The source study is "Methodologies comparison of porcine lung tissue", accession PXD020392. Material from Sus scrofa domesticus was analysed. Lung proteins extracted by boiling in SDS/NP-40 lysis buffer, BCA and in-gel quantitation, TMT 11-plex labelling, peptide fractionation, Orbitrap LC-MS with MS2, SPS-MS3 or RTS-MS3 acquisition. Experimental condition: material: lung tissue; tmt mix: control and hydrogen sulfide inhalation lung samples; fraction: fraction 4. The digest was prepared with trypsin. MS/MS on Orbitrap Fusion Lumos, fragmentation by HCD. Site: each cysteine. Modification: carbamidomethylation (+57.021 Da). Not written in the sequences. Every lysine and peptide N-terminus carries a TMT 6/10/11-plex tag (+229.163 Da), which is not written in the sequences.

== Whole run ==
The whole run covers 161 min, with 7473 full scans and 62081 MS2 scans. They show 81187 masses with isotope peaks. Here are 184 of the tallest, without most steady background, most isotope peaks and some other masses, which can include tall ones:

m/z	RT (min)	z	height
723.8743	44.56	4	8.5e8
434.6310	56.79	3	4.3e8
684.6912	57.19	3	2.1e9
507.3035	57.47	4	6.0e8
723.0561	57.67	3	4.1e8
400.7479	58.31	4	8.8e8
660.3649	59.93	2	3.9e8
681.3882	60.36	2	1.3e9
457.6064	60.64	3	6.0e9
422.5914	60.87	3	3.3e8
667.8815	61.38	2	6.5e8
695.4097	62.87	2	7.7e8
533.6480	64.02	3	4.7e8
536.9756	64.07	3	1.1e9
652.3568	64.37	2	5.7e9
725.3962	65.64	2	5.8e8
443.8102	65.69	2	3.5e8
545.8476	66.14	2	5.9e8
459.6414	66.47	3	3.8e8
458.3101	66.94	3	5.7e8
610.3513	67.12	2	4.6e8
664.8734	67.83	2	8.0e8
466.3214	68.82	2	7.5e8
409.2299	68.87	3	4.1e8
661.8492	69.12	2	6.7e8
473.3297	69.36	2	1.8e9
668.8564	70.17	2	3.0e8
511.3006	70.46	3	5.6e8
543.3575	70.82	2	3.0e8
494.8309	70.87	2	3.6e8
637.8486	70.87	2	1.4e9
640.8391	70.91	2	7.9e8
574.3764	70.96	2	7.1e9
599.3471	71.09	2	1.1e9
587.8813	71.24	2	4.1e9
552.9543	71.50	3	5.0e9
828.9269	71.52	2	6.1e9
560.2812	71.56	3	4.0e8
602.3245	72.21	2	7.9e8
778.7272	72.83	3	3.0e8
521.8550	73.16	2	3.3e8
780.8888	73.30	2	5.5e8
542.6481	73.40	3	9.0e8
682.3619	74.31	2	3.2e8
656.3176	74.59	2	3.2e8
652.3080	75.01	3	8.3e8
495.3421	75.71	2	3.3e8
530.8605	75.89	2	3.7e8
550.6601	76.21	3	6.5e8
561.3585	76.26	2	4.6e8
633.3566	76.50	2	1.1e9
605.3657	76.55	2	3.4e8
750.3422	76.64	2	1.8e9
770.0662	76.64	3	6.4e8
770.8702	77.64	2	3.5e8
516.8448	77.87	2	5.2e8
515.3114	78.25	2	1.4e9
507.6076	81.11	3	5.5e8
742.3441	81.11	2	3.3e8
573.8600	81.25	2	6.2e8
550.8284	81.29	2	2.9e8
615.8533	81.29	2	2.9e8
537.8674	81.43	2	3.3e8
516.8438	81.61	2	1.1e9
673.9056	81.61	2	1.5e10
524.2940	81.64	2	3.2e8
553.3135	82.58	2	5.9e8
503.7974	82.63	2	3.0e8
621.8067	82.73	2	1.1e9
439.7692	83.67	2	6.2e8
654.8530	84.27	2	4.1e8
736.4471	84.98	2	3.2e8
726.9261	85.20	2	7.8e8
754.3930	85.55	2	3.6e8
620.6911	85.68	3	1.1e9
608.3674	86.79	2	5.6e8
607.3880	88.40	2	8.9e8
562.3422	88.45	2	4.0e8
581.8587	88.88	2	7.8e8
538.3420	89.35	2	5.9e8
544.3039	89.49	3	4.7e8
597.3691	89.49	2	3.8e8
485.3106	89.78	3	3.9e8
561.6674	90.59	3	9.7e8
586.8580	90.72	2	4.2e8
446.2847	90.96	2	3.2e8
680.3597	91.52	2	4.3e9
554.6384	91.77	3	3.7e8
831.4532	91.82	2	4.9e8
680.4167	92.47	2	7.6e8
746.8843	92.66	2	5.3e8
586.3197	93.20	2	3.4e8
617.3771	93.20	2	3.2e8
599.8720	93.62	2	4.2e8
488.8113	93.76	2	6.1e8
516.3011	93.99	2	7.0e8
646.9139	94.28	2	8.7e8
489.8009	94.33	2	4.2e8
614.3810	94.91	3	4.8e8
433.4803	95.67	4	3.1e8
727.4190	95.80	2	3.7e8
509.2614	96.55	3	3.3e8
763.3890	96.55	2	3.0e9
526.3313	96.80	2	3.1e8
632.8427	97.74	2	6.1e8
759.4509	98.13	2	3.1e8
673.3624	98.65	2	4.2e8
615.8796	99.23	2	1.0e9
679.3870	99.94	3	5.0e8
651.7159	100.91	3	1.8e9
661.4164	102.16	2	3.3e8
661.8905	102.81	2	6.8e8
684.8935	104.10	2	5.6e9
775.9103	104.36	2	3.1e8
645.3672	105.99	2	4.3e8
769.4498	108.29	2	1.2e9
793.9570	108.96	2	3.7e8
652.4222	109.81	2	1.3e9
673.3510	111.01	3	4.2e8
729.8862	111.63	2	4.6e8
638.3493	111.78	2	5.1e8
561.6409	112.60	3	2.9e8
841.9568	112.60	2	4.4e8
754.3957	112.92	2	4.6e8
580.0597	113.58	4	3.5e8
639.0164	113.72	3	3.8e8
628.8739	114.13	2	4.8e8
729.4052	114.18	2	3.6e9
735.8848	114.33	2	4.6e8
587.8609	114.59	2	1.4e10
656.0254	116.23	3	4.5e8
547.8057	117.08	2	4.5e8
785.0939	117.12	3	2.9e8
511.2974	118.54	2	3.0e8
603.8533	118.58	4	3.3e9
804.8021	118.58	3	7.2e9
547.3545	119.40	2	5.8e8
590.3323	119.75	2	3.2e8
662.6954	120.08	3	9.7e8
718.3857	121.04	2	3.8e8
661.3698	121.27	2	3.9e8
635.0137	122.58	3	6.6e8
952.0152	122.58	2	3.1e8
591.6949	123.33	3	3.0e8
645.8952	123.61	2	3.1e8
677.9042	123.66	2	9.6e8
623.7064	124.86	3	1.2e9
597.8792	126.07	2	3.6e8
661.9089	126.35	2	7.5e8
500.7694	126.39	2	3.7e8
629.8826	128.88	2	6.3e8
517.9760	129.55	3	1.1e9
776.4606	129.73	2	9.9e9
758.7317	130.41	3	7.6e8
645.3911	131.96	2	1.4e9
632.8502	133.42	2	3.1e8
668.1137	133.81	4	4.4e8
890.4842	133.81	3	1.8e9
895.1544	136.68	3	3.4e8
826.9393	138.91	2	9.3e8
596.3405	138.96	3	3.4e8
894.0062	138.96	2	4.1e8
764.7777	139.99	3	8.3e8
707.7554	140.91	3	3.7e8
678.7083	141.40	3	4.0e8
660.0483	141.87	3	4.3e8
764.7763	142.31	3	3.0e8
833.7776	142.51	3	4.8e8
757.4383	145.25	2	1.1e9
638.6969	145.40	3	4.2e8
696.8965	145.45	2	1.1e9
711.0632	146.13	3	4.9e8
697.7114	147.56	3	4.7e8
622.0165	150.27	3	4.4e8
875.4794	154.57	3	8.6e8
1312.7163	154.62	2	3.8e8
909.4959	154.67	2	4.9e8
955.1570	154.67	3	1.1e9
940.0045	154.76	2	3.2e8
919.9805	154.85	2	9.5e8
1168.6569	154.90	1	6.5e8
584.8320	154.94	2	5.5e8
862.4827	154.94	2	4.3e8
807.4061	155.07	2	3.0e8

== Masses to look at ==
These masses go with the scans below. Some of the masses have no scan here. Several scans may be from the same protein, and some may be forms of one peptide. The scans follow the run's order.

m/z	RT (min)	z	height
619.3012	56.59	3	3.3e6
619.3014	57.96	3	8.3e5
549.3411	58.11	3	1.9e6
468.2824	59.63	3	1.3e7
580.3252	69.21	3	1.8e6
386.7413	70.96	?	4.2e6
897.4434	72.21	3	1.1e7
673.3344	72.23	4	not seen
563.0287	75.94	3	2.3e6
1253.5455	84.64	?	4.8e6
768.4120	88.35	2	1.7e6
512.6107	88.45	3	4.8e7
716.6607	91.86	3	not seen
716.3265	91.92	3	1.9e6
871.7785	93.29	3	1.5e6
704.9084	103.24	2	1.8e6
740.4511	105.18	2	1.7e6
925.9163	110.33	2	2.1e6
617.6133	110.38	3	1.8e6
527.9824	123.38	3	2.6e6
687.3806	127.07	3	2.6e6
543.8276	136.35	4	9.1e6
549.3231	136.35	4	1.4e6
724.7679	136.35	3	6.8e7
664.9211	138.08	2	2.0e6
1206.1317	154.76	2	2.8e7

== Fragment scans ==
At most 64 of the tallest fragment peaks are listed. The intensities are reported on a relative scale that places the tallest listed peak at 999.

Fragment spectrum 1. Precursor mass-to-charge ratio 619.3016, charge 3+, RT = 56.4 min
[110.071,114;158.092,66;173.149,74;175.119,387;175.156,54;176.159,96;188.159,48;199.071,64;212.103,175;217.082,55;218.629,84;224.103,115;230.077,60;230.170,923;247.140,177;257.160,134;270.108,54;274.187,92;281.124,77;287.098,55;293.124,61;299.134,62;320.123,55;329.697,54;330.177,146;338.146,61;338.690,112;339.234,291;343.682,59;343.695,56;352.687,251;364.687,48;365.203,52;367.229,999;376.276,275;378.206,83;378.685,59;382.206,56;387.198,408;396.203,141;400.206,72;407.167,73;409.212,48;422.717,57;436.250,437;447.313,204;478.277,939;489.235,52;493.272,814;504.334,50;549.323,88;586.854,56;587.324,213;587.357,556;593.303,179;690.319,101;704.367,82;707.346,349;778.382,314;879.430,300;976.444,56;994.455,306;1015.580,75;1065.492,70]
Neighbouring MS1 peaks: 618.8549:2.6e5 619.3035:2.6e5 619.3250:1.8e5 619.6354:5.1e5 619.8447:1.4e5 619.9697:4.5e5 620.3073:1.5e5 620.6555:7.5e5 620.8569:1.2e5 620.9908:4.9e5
Peak annotations: 175.119 = y1; 274.187 = y2; 478.277 = y4; 593.303 = y5; 707.346 = y6; 778.382 = y7; 879.430 = y8; 994.455 = y9; 1065.492 = y10; 367.229 = b1; 436.250 = b2; 218.629 = b2++; 493.272 = b3; 247.140 = b3++; 704.367 = b5; 352.687 = b5++; 396.203 = b6++; 489.235 = b8++; 158.092 = y1-NH3; 257.160 = y2-NH3; 690.319 = y6-NH3; 976.444 = y9-H2O; 343.682 = b5-H2O++; 387.198 = b6-H2O++; 422.717 = b7-H2O++; 339.234 = a1; 199.071 = DT-H2O internal; 212.103 = PN internal; 217.082 = DT internal; 224.103 = S[Dehydrated]GP internal; 230.077 = ND internal; 281.124 = PNS-H2O internal; 287.098 = NDG internal; 299.134 = PNS internal; 320.123 = DGF internal; 338.146 = S[Dehydrated]GPN internal; 110.071 = H immonium; 230.170 = tag ion
Candidate peptides:
1. HS[Dehydrated]GPNSADTANDGFVR - very likely
From: Heterogeneous nuclear ribonucleoprotein F (HNRNPF, A0A4X1U2Y8)

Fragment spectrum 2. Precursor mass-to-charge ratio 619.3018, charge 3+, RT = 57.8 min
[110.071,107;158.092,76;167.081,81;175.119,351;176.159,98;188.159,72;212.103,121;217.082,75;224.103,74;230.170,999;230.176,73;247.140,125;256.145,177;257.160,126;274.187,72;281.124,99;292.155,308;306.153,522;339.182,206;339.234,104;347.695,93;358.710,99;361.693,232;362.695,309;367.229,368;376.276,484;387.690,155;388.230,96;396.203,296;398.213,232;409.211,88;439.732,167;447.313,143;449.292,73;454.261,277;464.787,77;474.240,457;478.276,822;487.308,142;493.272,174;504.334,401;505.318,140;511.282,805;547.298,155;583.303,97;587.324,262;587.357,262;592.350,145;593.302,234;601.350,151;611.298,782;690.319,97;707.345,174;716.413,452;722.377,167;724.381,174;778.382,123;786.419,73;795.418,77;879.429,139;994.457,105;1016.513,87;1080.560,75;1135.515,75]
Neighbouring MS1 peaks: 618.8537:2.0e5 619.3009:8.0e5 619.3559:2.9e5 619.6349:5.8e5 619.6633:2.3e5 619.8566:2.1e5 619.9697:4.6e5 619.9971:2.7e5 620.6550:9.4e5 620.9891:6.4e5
The same precursor as scan 1. A modification may sit on another residue here, which would move the fragments between the two sites. Shared peaks include scan 1's y1, y2, y4, y5, y6, y7, y8 and y9.
Peak annotations: 175.119 = y1; 274.187 = y2; 478.276 = y4; 593.302 = y5; 707.345 = y6; 778.382 = y7; 879.429 = y8; 994.457 = y9; 367.229 = b1; 454.261 = b2; 511.282 = b3; 256.145 = b3++; 722.377 = b5; 361.693 = b5++; 396.203 = b6++; 158.092 = y1-NH3; 257.160 = y2-NH3; 690.319 = y6-NH3; 493.272 = b3-H2O; 247.140 = b3-H2O++; 387.690 = b6-NH3++; 339.234 = a1; 281.124 = PNS[Dehydrated] internal; 110.071 = H immonium; 230.170 = tag ion
Candidate peptides:
1. HSGPNS[Dehydrated]ADTANDGFVR - very likely
From: Heterogeneous nuclear ribonucleoprotein F (HNRNPF, A0A4X1U2Y8)

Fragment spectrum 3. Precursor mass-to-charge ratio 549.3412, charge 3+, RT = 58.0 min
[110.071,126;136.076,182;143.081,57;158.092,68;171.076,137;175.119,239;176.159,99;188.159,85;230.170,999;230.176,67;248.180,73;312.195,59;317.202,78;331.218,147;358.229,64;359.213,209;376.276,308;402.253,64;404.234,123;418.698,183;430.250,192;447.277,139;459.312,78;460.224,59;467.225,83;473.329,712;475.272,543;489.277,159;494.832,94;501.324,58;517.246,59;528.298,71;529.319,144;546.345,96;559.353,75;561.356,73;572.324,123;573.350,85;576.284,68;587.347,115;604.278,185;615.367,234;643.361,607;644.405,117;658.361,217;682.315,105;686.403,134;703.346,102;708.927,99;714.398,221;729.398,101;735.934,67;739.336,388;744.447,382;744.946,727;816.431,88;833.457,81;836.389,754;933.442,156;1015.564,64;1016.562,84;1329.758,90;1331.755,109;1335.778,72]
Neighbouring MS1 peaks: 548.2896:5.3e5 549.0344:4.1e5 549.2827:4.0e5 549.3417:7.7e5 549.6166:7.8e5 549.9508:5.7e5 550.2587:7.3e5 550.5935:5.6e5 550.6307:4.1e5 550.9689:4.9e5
Peak annotations: 376.276 = y1; 473.329 = y2; 459.312 = y4++; 494.832 = y5++; 559.353 = y6++; 644.405 = y8++; 359.213 = b1; 430.250 = b2; 529.319 = b3; 658.361 = b4; 729.398 = b5; 816.431 = b6; 587.347 = b7++; 331.218 = a1; 402.253 = a2; 501.324 = a3; 230.170 = tag ion
Candidate peptides:
1. EAVEASKPK - near certain
From: UTP14A small subunit processome component (UTP14A, A0A8D0LHA3)

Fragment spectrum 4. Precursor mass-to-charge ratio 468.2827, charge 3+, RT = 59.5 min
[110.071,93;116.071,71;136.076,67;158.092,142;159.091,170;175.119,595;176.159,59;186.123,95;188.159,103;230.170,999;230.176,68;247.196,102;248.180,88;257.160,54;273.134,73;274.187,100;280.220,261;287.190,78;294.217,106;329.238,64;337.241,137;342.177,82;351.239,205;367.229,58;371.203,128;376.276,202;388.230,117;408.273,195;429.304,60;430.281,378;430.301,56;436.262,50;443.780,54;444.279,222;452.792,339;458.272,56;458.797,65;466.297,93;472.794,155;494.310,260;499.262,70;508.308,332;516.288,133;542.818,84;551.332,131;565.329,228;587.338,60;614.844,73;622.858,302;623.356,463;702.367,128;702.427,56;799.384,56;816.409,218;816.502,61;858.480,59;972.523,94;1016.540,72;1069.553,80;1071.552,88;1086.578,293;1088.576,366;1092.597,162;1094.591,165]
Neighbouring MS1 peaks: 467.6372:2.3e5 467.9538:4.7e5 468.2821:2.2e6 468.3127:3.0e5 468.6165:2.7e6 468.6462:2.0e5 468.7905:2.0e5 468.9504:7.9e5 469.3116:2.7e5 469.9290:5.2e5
Peak annotations: 175.119 = y1; 274.187 = y2; 388.230 = y3; 516.288 = y4; 702.367 = y5; 816.409 = y6; 294.217 = b1++; 351.239 = b2++; 444.279 = b3++; 508.308 = b4++; 565.329 = b5++; 158.092 = y1-NH3; 257.160 = y2-NH3; 371.203 = y3-NH3; 499.262 = y4-NH3; 799.384 = y6-NH3; 342.177 = QNV internal; 159.091 = W immonium; 230.170 = tag ion
Candidate peptides:
1. KNWQNVR - near certain
From: Ribosomal protein (RPL10A, A0A8D0QCX7)

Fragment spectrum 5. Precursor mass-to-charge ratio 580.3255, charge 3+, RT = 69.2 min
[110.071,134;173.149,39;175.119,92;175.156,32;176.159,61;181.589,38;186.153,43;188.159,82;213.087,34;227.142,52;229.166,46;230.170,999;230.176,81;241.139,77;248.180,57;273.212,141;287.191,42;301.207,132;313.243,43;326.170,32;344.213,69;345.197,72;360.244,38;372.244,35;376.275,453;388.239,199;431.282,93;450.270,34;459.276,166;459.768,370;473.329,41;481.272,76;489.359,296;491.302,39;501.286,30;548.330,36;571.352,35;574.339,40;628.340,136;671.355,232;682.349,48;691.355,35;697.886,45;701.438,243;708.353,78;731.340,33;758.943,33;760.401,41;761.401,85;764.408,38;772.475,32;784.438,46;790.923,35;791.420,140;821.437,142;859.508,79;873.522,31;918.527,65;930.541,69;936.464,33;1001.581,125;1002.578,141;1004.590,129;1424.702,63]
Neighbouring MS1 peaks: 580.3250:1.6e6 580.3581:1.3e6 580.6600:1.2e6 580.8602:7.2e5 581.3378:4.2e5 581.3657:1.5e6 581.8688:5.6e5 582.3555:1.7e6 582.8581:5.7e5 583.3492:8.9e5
Peak annotations: 376.275 = y1; 491.302 = y2; 326.170 = y3++; 708.353 = y4; 821.437 = y5; 936.464 = y6; 697.886 = y8++; 345.197 = b1; 918.527 = b4; 459.768 = b4++; 682.349 = b8++; 574.339 = KTD internal; 230.170 = tag ion
Candidate peptides:
1. DKTDLGCDK - near certain
From: RAS p21 protein activator 4B (RASA4B, A0A8D0T903)

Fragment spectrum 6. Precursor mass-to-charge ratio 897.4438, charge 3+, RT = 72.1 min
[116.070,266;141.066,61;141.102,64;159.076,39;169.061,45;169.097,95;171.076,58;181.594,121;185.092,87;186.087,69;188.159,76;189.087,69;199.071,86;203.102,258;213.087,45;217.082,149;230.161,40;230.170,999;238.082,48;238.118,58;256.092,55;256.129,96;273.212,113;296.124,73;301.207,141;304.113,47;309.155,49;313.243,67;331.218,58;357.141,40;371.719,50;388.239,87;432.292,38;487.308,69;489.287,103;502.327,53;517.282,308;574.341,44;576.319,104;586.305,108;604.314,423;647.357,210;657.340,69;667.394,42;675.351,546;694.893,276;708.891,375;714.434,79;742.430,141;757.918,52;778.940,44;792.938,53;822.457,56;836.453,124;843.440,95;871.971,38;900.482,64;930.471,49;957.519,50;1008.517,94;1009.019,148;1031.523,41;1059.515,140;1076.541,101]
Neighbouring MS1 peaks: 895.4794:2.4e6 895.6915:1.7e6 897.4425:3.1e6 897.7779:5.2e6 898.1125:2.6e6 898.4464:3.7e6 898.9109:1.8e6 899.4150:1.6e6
Peak annotations: 116.070 = y1; 203.102 = y2; 301.207 = b1; 388.239 = b2; 517.282 = b3; 604.314 = b4; 675.351 = b5; 843.440 = b7; 930.471 = b8; 1059.515 = b9; 708.891 = b10++; 792.938 = b12++; 836.453 = b13++; 871.971 = b14++; 900.482 = b15++; 1008.517 = b17++; 185.092 = y2-H2O; 586.305 = b4-H2O; 657.340 = b5-H2O; 273.212 = a1; 489.287 = a3; 576.319 = a4; 647.357 = a5; 1031.523 = a9; 141.066 = SA-H2O internal; 141.102 = AP-CO internal; 159.076 = SA internal; 169.097 = AP internal; 186.087 = AN internal; 189.087 = SE-CO internal; 199.071 = SE-H2O internal; 217.082 = SE internal; 238.118 = SAP-H2O internal; 256.129 = SAP internal; 304.113 = SES internal; 487.308 = EK internal; 574.341 = SEK internal; 742.430 = PASEK internal; 230.170 = tag ion; 1009.019 = b17++ isotope
Candidate peptides:
1. ASESAPASEKPASAGTDANASESP - near certain
From: Golgi reassembly stacking protein 2 (GORASP2, A0A8D1JP67)

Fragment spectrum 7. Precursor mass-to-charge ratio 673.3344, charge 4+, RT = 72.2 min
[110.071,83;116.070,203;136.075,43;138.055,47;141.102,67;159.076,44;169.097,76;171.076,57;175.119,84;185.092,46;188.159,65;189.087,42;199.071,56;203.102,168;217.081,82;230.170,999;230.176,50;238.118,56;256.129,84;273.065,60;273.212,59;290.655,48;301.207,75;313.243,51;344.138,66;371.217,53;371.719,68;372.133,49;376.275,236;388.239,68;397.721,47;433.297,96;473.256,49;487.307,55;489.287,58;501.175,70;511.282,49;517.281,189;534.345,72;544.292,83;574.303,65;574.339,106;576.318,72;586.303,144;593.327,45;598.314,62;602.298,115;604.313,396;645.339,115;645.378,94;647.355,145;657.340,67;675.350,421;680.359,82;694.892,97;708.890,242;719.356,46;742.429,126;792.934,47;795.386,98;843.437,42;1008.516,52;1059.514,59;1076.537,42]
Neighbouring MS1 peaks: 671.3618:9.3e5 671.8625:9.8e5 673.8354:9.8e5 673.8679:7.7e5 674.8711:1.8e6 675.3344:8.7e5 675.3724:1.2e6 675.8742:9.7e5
Same neutral mass as scan 6, in a different charge state and at about the same time. Recurring here: that scan's b5, b7, b9, b10++, b12++, b17++, y1 and y2.
Peak annotations: 116.070 = y1; 203.102 = y2; 301.207 = b1; 388.239 = b2; 517.281 = b3; 604.313 = b4; 675.350 = b5; 843.437 = b7; 1059.514 = b9; 708.890 = b10++; 792.934 = b12++; 1008.516 = b17++; 185.092 = y2-H2O; 586.303 = b4-H2O; 657.340 = b5-H2O; 273.212 = a1; 489.287 = a3; 576.318 = a4; 647.355 = a5; 238.118 = SAP-H2O internal; 256.129 = SAP internal; 574.339 = SEK internal; 645.378 = ASEK internal; 742.429 = PASEK internal; 230.170 = tag ion
Candidate peptides:
1. ASESAPASEKPASAGTDANASESP - near certain
From: Golgi reassembly stacking protein 2 (GORASP2, A0A8D1JP67)

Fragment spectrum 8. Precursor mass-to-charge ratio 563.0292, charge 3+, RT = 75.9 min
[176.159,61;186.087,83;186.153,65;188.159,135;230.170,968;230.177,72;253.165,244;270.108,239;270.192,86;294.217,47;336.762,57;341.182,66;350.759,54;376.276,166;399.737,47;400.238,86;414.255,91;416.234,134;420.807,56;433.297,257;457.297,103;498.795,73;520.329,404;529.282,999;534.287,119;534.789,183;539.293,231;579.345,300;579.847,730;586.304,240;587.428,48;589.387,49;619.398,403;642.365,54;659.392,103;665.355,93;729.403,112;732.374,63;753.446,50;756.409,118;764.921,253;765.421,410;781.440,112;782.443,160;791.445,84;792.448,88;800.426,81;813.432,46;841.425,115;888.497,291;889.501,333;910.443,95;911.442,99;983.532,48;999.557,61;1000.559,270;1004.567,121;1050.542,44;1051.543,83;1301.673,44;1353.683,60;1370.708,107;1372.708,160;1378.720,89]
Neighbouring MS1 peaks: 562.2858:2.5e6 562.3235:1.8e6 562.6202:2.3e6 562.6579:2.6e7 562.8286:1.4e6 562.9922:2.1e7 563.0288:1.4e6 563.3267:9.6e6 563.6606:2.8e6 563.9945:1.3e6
Peak annotations: 376.276 = y1; 433.297 = y2; 589.387 = y4; 587.428 = b1; 294.217 = b1++; 350.759 = b2++; 230.170 = tag ion
Candidate peptides:
1. KLPATEGVGK - very likely
From: WD repeat-containing protein 7 (WDR7, A0A8D1KMY6)

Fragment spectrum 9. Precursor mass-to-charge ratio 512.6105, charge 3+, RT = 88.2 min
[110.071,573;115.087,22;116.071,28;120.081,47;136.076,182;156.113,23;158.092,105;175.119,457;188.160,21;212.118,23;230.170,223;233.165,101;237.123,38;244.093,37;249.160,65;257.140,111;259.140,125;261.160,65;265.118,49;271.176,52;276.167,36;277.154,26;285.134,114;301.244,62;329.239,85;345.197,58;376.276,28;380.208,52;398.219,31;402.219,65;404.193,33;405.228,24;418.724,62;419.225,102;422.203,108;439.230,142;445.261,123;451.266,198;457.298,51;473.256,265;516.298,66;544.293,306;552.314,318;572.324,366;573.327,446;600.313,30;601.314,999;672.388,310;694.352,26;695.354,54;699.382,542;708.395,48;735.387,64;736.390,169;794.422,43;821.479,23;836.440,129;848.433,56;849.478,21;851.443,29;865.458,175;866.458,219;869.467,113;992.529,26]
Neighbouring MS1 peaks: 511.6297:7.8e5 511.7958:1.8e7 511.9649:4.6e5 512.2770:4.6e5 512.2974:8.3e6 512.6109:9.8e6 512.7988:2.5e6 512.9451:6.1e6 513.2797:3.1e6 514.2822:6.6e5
Peak annotations: 175.119 = y1; 276.167 = y2; 439.230 = y3; 552.314 = y4; 699.382 = y5; 836.440 = y6; 418.724 = y6++; 992.529 = y8; 345.197 = b1; 402.219 = b2; 473.256 = b3; 544.293 = b4; 601.314 = b5; 419.225 = b7++; 158.092 = y1-NH3; 259.140 = y2-NH3; 422.203 = y3-NH3; 445.261 = a3; 516.298 = a4; 233.165 = FI-CO internal; 237.123 = YT-CO internal; 249.160 = IY-CO internal; 257.140 = HF-CO internal; 261.160 = FI internal; 265.118 = YT internal; 277.154 = IY internal; 285.134 = HF internal; 398.219 = HFI internal; 110.071 = H immonium; 120.081 = F immonium; 136.076 = Y immonium; 230.170 = tag ion
Candidate peptides:
1. DGAAGVHFIYTR - near certain
From: Heterogeneous nuclear ribonucleoprotein F (HNRNPF, A0A4X1U2Y8)

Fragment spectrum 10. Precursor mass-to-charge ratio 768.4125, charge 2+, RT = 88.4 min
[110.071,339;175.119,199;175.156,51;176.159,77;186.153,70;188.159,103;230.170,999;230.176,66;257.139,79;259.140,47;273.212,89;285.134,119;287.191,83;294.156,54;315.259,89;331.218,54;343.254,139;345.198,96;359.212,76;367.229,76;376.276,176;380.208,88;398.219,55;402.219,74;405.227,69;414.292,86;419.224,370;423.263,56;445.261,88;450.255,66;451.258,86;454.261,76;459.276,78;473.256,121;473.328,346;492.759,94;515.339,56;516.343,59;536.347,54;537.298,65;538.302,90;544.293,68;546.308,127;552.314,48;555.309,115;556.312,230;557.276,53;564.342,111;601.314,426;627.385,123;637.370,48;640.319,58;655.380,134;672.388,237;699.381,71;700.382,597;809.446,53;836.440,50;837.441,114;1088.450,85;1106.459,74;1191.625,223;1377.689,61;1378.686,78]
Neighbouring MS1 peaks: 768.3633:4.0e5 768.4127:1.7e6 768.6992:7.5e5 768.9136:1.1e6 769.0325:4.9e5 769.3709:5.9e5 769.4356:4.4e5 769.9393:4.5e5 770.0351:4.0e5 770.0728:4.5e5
Same neutral mass as scan 9, at another charge and at about the same time. The peaks in common include scan 9's b3, b4, b5, b7++, y1, y4, y5 and y6.
Peak annotations: 175.119 = y1; 552.314 = y4; 699.381 = y5; 836.440 = y6; 1191.625 = y11; 345.198 = b1; 402.219 = b2; 473.256 = b3; 544.293 = b4; 601.314 = b5; 700.382 = b6; 837.441 = b7; 419.224 = b7++; 492.759 = b8++; 259.140 = y2-NH3; 445.261 = a3; 672.388 = a6; 809.446 = a7; 294.156 = GVH internal; 398.219 = HFI internal; 110.071 = H immonium; 230.170 = tag ion
Candidate peptides:
1. DGAAGVHFIYTR - near certain
From: Heterogeneous nuclear ribonucleoprotein F (HNRNPF, A0A4X1U2Y8)

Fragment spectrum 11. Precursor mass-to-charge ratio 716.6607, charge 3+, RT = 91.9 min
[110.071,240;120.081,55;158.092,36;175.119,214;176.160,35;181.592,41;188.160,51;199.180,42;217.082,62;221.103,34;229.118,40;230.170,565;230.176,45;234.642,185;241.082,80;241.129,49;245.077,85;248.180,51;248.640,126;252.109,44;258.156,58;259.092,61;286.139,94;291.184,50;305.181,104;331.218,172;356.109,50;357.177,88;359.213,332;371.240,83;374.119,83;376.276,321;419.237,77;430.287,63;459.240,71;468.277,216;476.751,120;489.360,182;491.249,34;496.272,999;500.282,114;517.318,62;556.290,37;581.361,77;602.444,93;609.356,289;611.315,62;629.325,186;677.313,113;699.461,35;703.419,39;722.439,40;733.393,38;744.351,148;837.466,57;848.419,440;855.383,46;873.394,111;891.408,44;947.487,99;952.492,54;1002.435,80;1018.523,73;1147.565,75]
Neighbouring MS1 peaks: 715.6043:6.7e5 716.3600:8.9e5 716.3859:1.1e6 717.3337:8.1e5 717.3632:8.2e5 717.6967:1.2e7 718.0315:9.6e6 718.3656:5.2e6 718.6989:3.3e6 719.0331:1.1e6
Peak annotations: 175.119 = y1; 359.213 = b1; 496.272 = b2; 248.640 = b2++; 609.356 = b3; 305.181 = b3++; 722.439 = b4; 837.466 = b5; 419.237 = b5++; 952.492 = b6; 476.751 = b6++; 158.092 = y1-NH3; 258.156 = y2-CH4SO; 371.240 = y3-CH4SO; 500.282 = y4-CH4SO; 629.325 = y5-CH4SO; 744.351 = y6-CH4SO; 873.394 = y7-CH4SO; 1002.435 = y8-CH4SO; 331.218 = a1; 468.277 = a2; 581.361 = a3; 217.082 = DE-CO internal; 229.118 = LD internal; 241.082 = EE-H2O internal; 245.077 = DE internal; 259.092 = EE internal; 356.109 = DEE-H2O internal; 374.119 = DEE internal; 110.071 = H immonium; 230.170 = tag ion
Candidate peptides:
1. EHLLDDEEEDEEIM[Oxidation]R as its M+1 isotope - near certain
From: WD repeat-containing protein 7 (WDR7, A0A8D1KMY6)

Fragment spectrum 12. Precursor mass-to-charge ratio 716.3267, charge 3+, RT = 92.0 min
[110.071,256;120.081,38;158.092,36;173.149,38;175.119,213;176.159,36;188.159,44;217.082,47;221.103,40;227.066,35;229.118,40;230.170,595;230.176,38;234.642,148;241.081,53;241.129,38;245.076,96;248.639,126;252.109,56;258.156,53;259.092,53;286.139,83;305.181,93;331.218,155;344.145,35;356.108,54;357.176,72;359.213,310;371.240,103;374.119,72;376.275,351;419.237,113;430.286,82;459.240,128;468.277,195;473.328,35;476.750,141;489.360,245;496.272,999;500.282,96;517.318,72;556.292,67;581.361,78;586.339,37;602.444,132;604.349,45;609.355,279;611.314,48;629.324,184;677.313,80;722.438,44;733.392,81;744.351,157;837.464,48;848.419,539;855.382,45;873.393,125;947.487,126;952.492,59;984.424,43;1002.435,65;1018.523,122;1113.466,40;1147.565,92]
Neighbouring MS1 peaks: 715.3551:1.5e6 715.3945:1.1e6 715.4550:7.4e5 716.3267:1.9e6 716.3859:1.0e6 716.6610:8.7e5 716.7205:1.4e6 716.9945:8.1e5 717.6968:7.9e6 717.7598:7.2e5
Peak annotations: 175.119 = y1; 359.213 = b1; 496.272 = b2; 248.639 = b2++; 609.355 = b3; 305.181 = b3++; 722.438 = b4; 837.464 = b5; 419.237 = b5++; 952.492 = b6; 476.750 = b6++; 158.092 = y1-NH3; 258.156 = y2-CH4SO; 371.240 = y3-CH4SO; 500.282 = y4-CH4SO; 629.324 = y5-CH4SO; 744.351 = y6-CH4SO; 873.393 = y7-CH4SO; 1002.435 = y8-CH4SO; 331.218 = a1; 468.277 = a2; 581.361 = a3; 344.145 = LDD internal; 356.108 = DEE-H2O internal; 374.119 = DEE internal; 110.071 = H immonium; 230.170 = tag ion
Candidate peptides:
1. EHLLDDEEEDEEIM[Oxidation]R - near certain
From: WD repeat-containing protein 7 (WDR7, A0A8D1KMY6)
Further peaks fit a co-eluting peptide: TVSSEDVAEM[Oxidation]HNILK/3 at m/z 716.39, with 376.275 = y1; 430.286 = b2; 489.360 = y2; 517.318 = b3; 602.444 = y3; 604.349 = b4; 733.392 = b5; 848.419 = b6; 947.487 = b7; 1018.523 = b8; 1147.565 = b9

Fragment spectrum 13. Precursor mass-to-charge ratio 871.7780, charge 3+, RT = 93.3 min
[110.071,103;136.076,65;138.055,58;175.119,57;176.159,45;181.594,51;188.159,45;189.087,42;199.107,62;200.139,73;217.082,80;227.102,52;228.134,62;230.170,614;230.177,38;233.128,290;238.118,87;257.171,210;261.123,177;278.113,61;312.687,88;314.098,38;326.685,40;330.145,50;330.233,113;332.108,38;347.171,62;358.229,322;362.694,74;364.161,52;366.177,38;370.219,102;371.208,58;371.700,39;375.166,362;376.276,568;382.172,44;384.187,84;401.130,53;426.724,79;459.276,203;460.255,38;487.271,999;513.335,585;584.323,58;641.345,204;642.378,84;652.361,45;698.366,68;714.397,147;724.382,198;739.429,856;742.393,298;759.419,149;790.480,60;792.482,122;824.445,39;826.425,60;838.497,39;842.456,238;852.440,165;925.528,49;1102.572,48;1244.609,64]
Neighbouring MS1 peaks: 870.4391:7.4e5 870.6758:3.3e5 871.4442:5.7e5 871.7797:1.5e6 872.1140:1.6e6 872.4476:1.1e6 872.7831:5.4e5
Peak annotations: 376.276 = y1; 513.335 = y2; 257.171 = y2++; 642.378 = y3; 739.429 = y4; 370.219 = y4++; 838.497 = y5; 925.528 = y6; 358.229 = b1; 487.271 = b2; 584.323 = b3; 641.345 = b4; 742.393 = b5; 1244.609 = b9; 312.687 = y3-H2O++; 724.382 = b5-H2O; 852.440 = b6-H2O; 330.233 = a1; 459.276 = a2; 714.397 = a5; 189.087 = SE-CO internal; 199.107 = EP-CO internal; 200.139 = NI-CO internal; 217.082 = SE internal; 227.102 = EP internal; 228.134 = NI internal; 233.128 = PY-CO internal; 261.123 = PY internal; 278.113 = YN internal; 314.098 = SED-H2O internal; 332.108 = SED internal; 364.161 = PEH internal; 375.166 = PYN internal; 384.187 = PGTQ internal; 110.071 = H immonium; 136.076 = Y immonium; 230.170 = tag ion
Candidate peptides:
1. QEPGTQPYNISEDSVPEHK - near certain
From: Sodium-independent sulfate anion transporter (A0A480V7T9)

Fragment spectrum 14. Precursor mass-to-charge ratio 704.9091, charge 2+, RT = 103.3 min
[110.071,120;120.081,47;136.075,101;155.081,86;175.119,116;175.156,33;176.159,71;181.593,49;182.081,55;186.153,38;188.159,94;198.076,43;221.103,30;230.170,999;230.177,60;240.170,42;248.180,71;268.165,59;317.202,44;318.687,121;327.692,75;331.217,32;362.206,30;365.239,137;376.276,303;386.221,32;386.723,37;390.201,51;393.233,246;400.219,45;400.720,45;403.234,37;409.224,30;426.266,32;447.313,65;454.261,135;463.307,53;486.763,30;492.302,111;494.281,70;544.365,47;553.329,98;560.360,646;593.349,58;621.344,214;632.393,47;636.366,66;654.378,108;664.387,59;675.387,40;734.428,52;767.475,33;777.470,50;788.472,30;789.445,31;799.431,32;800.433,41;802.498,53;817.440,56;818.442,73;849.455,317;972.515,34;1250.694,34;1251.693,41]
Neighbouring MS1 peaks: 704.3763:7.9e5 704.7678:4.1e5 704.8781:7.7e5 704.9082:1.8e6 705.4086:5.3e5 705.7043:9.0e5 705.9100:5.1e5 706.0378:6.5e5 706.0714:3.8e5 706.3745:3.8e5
Peak annotations: 376.276 = y1; 463.307 = y2; 560.360 = y3; 675.387 = y4; 788.472 = y5; 393.233 = b1; 492.302 = b2; 621.344 = b3; 734.428 = b4; 849.455 = b5; 365.239 = a1; 593.349 = a3; 136.075 = Y immonium; 230.170 = tag ion
Candidate peptides:
1. YVELDPSK - near certain
From: RAS p21 protein activator 4B (RASA4B, A0A8D0T903)
Further peaks fit a co-eluting peptide: YTIGLGQAK/2 at m/z 704.93, with 447.313 = y2; 494.281 = b2; 632.393 = y4; 664.387 = b4; 777.470 = b5; 802.498 = y6

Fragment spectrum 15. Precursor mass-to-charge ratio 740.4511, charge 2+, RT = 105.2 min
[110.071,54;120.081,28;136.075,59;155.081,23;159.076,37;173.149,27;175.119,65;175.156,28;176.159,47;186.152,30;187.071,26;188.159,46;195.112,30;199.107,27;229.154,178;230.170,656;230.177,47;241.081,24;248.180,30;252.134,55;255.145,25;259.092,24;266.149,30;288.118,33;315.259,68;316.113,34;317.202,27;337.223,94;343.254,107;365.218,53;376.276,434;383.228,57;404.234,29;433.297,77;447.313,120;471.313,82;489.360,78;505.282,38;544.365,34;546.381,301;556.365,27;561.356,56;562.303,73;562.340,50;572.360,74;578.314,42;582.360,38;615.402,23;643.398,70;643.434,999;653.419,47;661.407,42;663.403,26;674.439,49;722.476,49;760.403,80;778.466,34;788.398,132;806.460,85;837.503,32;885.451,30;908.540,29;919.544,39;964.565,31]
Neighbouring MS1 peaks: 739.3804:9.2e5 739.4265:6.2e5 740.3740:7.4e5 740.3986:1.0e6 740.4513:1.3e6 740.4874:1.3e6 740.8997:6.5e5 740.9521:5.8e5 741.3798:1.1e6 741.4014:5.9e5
Peak annotations: 376.276 = y1; 433.297 = y2; 561.356 = y3; 674.439 = y4; 837.503 = y5; 908.540 = y6; 343.254 = b1; 471.313 = b2; 572.360 = b3; 643.398 = b4; 806.460 = b5; 919.544 = b6; 315.259 = a1; 544.365 = a3; 615.402 = a4; 778.466 = a5; 136.075 = Y immonium; 230.170 = tag ion
Candidate peptides:
1. LQTAYLQGK - near certain
From: RAS p21 protein activator 4B (RASA4B, A0A8D0T903)

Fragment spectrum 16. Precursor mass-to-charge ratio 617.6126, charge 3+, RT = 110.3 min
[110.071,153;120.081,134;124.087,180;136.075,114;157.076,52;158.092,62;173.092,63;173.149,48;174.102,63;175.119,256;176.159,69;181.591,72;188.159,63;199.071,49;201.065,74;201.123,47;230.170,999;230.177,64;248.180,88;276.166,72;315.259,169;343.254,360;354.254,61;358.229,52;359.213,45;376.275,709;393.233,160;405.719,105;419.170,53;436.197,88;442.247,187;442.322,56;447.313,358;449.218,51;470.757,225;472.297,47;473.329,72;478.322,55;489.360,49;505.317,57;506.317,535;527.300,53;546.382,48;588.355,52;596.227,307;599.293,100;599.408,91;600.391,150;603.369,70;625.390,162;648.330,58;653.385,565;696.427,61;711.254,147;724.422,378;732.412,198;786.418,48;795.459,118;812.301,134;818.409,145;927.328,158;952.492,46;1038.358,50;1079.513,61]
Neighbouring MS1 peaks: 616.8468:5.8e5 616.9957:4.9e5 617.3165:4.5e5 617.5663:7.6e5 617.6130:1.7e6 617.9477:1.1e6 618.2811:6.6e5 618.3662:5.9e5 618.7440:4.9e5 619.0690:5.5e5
Peak annotations: 175.119 = y1; 276.166 = y2; 436.197 = y3; 596.227 = y4; 711.254 = y5; 812.301 = y6; 927.328 = y7; 343.254 = b1; 506.317 = b2; 653.385 = b3; 724.422 = b4; 795.459 = b5; 158.092 = y1-NH3; 419.170 = y3-NH3; 1038.358 = y8-H2O; 315.259 = a1; 478.322 = a2; 625.390 = a3; 696.427 = a4; 120.081 = F immonium; 136.075 = Y immonium; 230.170 = tag ion
Candidate peptides:
1. IYFAAEDTDCCTR - near certain
From: Phospholipid scramblase (PLSCR1, A0A8D0UHS5)

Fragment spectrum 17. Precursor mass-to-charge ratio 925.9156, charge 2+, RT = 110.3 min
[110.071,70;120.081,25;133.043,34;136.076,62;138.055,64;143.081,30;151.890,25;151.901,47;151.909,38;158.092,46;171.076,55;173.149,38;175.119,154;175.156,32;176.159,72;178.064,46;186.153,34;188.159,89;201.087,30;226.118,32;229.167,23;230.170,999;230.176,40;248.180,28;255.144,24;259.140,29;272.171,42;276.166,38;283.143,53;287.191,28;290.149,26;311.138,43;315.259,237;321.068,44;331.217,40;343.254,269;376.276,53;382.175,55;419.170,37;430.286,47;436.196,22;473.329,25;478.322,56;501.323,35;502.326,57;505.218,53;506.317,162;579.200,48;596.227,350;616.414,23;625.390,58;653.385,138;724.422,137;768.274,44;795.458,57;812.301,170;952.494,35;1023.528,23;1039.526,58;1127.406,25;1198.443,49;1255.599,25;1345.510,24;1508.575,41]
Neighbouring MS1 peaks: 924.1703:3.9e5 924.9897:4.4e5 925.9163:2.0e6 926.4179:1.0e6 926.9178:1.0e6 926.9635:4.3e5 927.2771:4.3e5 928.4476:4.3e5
The same neutral mass as scan 16, in a different charge state and at about the same time. Recurring here: that scan's b3, b4, b5, y1, y2, y3, y4 and y6.
Peak annotations: 175.119 = y1; 276.166 = y2; 436.196 = y3; 596.227 = y4; 812.301 = y6; 1127.406 = y9; 1198.443 = y10; 1345.510 = y11; 1508.575 = y12; 343.254 = b1; 506.317 = b2; 653.385 = b3; 724.422 = b4; 795.458 = b5; 1039.526 = b7; 1255.599 = b9; 158.092 = y1-NH3; 259.140 = y2-NH3; 419.170 = y3-NH3; 579.200 = y4-NH3; 315.259 = a1; 478.322 = a2; 625.390 = a3; 143.081 = AA internal; 201.087 = AE internal; 283.143 = YF-CO internal; 290.149 = FAA internal; 311.138 = YF internal; 321.068 = CC internal; 382.175 = YFA internal; 120.081 = F immonium; 133.043 = C(cam) immonium; 136.076 = Y immonium; 230.170 = tag ion
Candidate peptides:
1. IYFAAEDTDCCTR - near certain
From: Phospholipid scramblase (PLSCR1, A0A8D0UHS5)

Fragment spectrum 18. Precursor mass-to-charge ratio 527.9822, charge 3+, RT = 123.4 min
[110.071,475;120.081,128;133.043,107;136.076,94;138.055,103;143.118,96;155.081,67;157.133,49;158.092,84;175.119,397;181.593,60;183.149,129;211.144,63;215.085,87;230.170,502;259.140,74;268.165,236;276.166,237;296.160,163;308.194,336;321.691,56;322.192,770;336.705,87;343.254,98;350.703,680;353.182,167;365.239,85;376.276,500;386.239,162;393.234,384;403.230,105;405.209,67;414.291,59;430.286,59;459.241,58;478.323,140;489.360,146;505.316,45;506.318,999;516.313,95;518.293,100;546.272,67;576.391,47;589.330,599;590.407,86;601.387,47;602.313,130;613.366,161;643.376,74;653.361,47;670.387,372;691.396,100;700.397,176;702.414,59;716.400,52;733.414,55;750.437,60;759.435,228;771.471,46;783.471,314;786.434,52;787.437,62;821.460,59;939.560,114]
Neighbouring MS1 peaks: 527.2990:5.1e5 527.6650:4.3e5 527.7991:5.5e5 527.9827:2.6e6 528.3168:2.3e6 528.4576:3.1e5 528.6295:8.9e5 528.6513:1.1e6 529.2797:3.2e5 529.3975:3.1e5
Peak annotations: 175.119 = y1; 403.230 = y3; 516.313 = y4; 613.366 = y5; 670.387 = y6; 783.471 = y7; 939.560 = y9; 393.234 = b1; 506.318 = b2; 643.376 = b3; 322.192 = b3++; 700.397 = b4; 350.703 = b4++; 158.092 = y1-NH3; 653.361 = y6-NH3; 365.239 = a1; 478.323 = a2; 155.081 = GP internal; 183.149 = PI-CO internal; 211.144 = PI internal; 268.165 = LGP internal; 110.071 = H immonium; 136.076 = Y immonium; 230.170 = tag ion
Candidate peptides:
1. YLHGVLGPIIDR - near certain
From: RAS p21 protein activator 4B (RASA4B, A0A8D0T903)

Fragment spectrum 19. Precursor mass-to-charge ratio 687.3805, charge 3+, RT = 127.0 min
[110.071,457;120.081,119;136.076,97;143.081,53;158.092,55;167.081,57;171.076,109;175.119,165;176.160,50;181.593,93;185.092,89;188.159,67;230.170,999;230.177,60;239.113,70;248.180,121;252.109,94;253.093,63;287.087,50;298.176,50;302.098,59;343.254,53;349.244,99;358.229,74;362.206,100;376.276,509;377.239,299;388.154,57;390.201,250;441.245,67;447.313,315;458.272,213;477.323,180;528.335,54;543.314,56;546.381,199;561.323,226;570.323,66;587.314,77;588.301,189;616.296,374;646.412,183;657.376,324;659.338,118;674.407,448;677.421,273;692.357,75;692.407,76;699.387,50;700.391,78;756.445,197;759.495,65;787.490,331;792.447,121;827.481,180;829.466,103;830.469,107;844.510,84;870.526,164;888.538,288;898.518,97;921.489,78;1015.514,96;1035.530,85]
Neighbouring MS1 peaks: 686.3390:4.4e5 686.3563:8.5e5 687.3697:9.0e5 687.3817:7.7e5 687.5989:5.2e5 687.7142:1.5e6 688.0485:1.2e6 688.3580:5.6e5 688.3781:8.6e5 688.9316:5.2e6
Peak annotations: 376.276 = y1; 447.313 = y2; 546.381 = y3; 677.421 = y4; 792.447 = y5; 921.489 = y6; 1035.530 = y7; 377.239 = b1; 561.323 = b3; 674.407 = b4; 787.490 = b5; 888.538 = b6; 570.323 = b8++; 692.357 = b10++; 543.314 = b3-H2O; 870.526 = b6-H2O; 349.244 = a1; 646.412 = a4; 759.495 = a5; 167.081 = PS-H2O internal; 185.092 = PS internal; 239.113 = TH internal; 252.109 = HN internal; 298.176 = PSL internal; 110.071 = H immonium; 120.081 = F immonium; 230.170 = tag ion
Candidate peptides:
1. FPSLLTHNEN[Deamidated]MVAK - near certain
From: Ribosomal protein (RPL10A, A0A8D0QCX7)

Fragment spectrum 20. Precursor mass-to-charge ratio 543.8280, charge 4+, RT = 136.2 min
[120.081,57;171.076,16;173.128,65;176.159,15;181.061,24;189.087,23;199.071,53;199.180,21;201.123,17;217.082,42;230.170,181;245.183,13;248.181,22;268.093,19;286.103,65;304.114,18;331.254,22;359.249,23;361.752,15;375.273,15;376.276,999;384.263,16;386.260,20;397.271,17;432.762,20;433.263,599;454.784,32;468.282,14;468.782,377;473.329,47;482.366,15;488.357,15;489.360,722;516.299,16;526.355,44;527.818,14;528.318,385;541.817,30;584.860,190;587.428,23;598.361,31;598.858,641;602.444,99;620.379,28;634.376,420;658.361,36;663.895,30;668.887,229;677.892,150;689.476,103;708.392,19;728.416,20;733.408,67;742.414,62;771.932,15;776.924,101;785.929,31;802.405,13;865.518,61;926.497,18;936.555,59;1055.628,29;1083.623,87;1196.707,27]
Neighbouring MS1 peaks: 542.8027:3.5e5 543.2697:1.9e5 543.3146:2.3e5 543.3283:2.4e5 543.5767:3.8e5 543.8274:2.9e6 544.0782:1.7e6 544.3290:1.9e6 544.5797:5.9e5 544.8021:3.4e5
Peak annotations: 376.276 = y1; 489.360 = y2; 245.183 = y2++; 602.444 = y3; 689.476 = y4; 587.428 = b1; 865.518 = b3; 433.263 = b3++; 936.555 = b4; 468.782 = b4++; 1083.623 = b5; 1196.707 = b6; 598.858 = b6++; 634.376 = b7++; 677.892 = b8++; 742.414 = b9++; 785.929 = b10++; 359.249 = y1-NH3; 668.887 = b8-H2O++; 733.408 = b9-H2O++; 776.924 = b10-H2O++; 1055.628 = a5; 173.128 = SL-CO internal; 189.087 = SE-CO internal; 199.071 = SE-H2O internal; 201.123 = SL internal; 217.082 = SE internal; 286.103 = SES-H2O internal; 304.114 = SES internal; 120.081 = F immonium; 230.170 = tag ion
Candidate peptides:
1. KYDAFLASESLIK - near certain
From: Ribosomal protein (RPL10A, A0A8D0QCX7)

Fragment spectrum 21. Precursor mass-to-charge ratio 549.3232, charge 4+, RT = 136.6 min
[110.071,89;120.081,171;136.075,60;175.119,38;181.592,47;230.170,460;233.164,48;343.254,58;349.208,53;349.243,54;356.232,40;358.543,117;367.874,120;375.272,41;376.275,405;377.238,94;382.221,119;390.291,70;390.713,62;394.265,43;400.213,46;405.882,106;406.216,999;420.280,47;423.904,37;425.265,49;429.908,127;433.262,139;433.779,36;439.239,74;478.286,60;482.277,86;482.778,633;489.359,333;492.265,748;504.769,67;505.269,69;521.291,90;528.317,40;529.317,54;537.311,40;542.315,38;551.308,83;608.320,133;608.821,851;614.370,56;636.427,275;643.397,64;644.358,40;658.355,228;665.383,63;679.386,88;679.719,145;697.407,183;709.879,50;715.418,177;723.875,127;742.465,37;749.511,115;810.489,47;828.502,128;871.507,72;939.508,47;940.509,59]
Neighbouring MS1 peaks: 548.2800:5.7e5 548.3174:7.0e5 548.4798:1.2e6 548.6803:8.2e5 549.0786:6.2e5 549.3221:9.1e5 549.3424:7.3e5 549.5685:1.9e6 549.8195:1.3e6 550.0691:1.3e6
Peak annotations: 376.275 = y1; 489.359 = y2; 665.383 = y10++; 433.262 = b3++; 542.315 = b5++; 120.081 = F immonium; 136.075 = Y immonium; 230.170 = tag ion
Candidate peptides:
1. KYDAFLASESLIK with a sodium ion in place of a proton (+21.982 Da); the site is not settled - long shot
From: Ribosomal protein (RPL10A, A0A8D0QCX7), if the peptide is right

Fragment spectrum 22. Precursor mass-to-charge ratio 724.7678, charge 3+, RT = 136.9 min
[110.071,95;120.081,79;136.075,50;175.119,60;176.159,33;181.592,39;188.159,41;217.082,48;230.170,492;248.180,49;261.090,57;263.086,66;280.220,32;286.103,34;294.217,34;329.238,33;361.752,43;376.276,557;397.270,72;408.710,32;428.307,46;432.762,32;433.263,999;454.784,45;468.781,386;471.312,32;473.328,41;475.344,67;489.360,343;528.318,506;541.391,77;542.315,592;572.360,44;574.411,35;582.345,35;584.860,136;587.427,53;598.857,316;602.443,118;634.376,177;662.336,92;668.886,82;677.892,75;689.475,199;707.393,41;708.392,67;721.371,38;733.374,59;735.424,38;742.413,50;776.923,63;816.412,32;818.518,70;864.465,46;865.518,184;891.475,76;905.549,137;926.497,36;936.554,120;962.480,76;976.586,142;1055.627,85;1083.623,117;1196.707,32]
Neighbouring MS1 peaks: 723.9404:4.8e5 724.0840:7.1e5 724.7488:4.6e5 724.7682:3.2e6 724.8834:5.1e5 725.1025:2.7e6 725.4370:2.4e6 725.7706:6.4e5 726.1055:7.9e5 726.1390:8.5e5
The same neutral mass as scan 20, at another charge. Recurring here: scan 20's b6++, b7++, b8++, b9++, y1, y2, y3 and y4.
Peak annotations: 376.276 = y1; 489.360 = y2; 602.443 = y3; 689.475 = y4; 818.518 = y5; 905.549 = y6; 976.586 = y7; 587.427 = b1; 294.217 = b1++; 865.518 = b3; 433.263 = b3++; 936.554 = b4; 468.781 = b4++; 1083.623 = b5; 542.315 = b5++; 1196.707 = b6; 598.857 = b6++; 634.376 = b7++; 677.892 = b8++; 742.413 = b9++; 668.886 = b8-H2O++; 776.923 = b10-H2O++; 1055.627 = a5; 217.082 = SE internal; 120.081 = F immonium; 136.075 = Y immonium; 230.170 = tag ion
Candidate peptides:
1. KYDAFLASESLIK - near certain
From: Ribosomal protein (RPL10A, A0A8D0QCX7)

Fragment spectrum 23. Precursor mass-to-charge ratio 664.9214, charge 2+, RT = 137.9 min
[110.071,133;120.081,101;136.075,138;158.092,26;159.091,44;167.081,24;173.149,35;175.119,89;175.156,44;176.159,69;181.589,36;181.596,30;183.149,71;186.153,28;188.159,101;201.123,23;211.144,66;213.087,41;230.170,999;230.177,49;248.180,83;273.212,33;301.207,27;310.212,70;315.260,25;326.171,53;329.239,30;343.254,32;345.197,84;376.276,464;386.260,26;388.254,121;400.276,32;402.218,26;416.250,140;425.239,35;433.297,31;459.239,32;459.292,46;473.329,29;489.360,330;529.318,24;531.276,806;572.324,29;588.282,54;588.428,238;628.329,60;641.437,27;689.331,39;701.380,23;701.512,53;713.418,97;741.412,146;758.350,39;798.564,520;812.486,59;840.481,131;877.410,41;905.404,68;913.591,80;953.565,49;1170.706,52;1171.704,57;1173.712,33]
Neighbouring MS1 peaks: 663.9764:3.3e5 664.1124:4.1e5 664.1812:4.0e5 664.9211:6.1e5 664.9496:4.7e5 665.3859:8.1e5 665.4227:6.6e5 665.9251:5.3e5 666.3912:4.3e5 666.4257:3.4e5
Peak annotations: 376.276 = y1; 489.360 = y2; 588.428 = y3; 701.512 = y4; 798.564 = y5; 913.591 = y6; 416.250 = b1; 531.276 = b2; 628.329 = b3; 741.412 = b4; 840.481 = b5; 953.565 = b6; 388.254 = a1; 713.418 = a4; 812.486 = a5; 183.149 = PI-CO internal; 211.144 = PI internal; 213.087 = DP internal; 310.212 = PIV internal; 326.171 = DPI internal; 425.239 = DPIV internal; 159.091 = W immonium; 230.170 = tag ion
Candidate peptides:
1. WDPIVLK - near certain
From: UTP14A small subunit processome component (UTP14A, A0A8D0LHA3)

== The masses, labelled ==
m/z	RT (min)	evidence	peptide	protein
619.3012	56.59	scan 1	HS[Dehydrated]GPNSADTANDGFVR	HNRNPF
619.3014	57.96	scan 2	HSGPNS[Dehydrated]ADTANDGFVR	HNRNPF
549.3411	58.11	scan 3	EAVEASKPK	UTP14A
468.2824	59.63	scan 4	KNWQNVR	RPL10A
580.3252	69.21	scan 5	DKTDLGCDK	RASA4B
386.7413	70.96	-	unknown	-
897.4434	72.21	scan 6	ASESAPASEKPASAGTDANASESP	GORASP2
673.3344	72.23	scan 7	ASESAPASEKPASAGTDANASESP	GORASP2
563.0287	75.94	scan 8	KLPATEGVGK	WDR7
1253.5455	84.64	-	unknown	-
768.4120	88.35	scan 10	DGAAGVHFIYTR	HNRNPF
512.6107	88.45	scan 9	DGAAGVHFIYTR	HNRNPF
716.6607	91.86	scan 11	EHLLDDEEEDEEIM[Oxidation]R as its M+1 isotope	WDR7
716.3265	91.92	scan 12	EHLLDDEEEDEEIM[Oxidation]R	WDR7
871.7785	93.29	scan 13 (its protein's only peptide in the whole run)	QEPGTQPYNISEDSVPEHK	Sodium-independent sulfate anion transporter (A0A480V7T9) (rests on one peptide)
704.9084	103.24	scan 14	YVELDPSK	RASA4B
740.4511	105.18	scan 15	LQTAYLQGK	RASA4B
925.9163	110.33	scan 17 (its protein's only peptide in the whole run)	IYFAAEDTDCCTR	PLSCR1 (rests on one peptide)
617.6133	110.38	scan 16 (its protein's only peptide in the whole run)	IYFAAEDTDCCTR	PLSCR1 (rests on one peptide)
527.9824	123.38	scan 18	YLHGVLGPIIDR	RASA4B
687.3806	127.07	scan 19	FPSLLTHNEN[Deamidated]MVAK	RPL10A
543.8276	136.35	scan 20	KYDAFLASESLIK	RPL10A
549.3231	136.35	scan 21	KYDAFLASESLIK with a sodium ion in place of a proton (+21.982 Da) (unlocalised) (only a guess)	RPL10A, if the peptide is right
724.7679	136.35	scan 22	KYDAFLASESLIK	RPL10A
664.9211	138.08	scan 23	WDPIVLK	UTP14A
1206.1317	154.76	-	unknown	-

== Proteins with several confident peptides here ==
- Scans 1, 2, 9 and 10: 2 peptides of Heterogeneous nuclear ribonucleoprotein F (HNRNPF, A0A4X1U2Y8). These scans cover residues 38-49 and 99-114 of its 444 residues.
- Scans 3 and 23: 2 peptides of UTP14A small subunit processome component (UTP14A, A0A8D0LHA3). These scans cover residues 145-151 and 616-624 of its 773 residues.
- Scans 4, 19, 20 and 22: 3 peptides of Ribosomal protein (RPL10A, A0A8D0QCX7). These scans cover residues 157-169, 185-198 and 247-253 of its 268 residues. Scan 21 may belong here too.
- Scans 5, 14, 15 and 18: 4 peptides of RAS p21 protein activator 4B (RASA4B, A0A8D0T903). These scans cover residues 443-454, 461-468, 727-735 and 778-786 of its 882 residues.
- Scans 8, 11 and 12: 2 peptides of WD repeat-containing protein 7 (WDR7, A0A8D1KMY6). These scans cover residues 756-770 and 868-877 of its 1490 residues.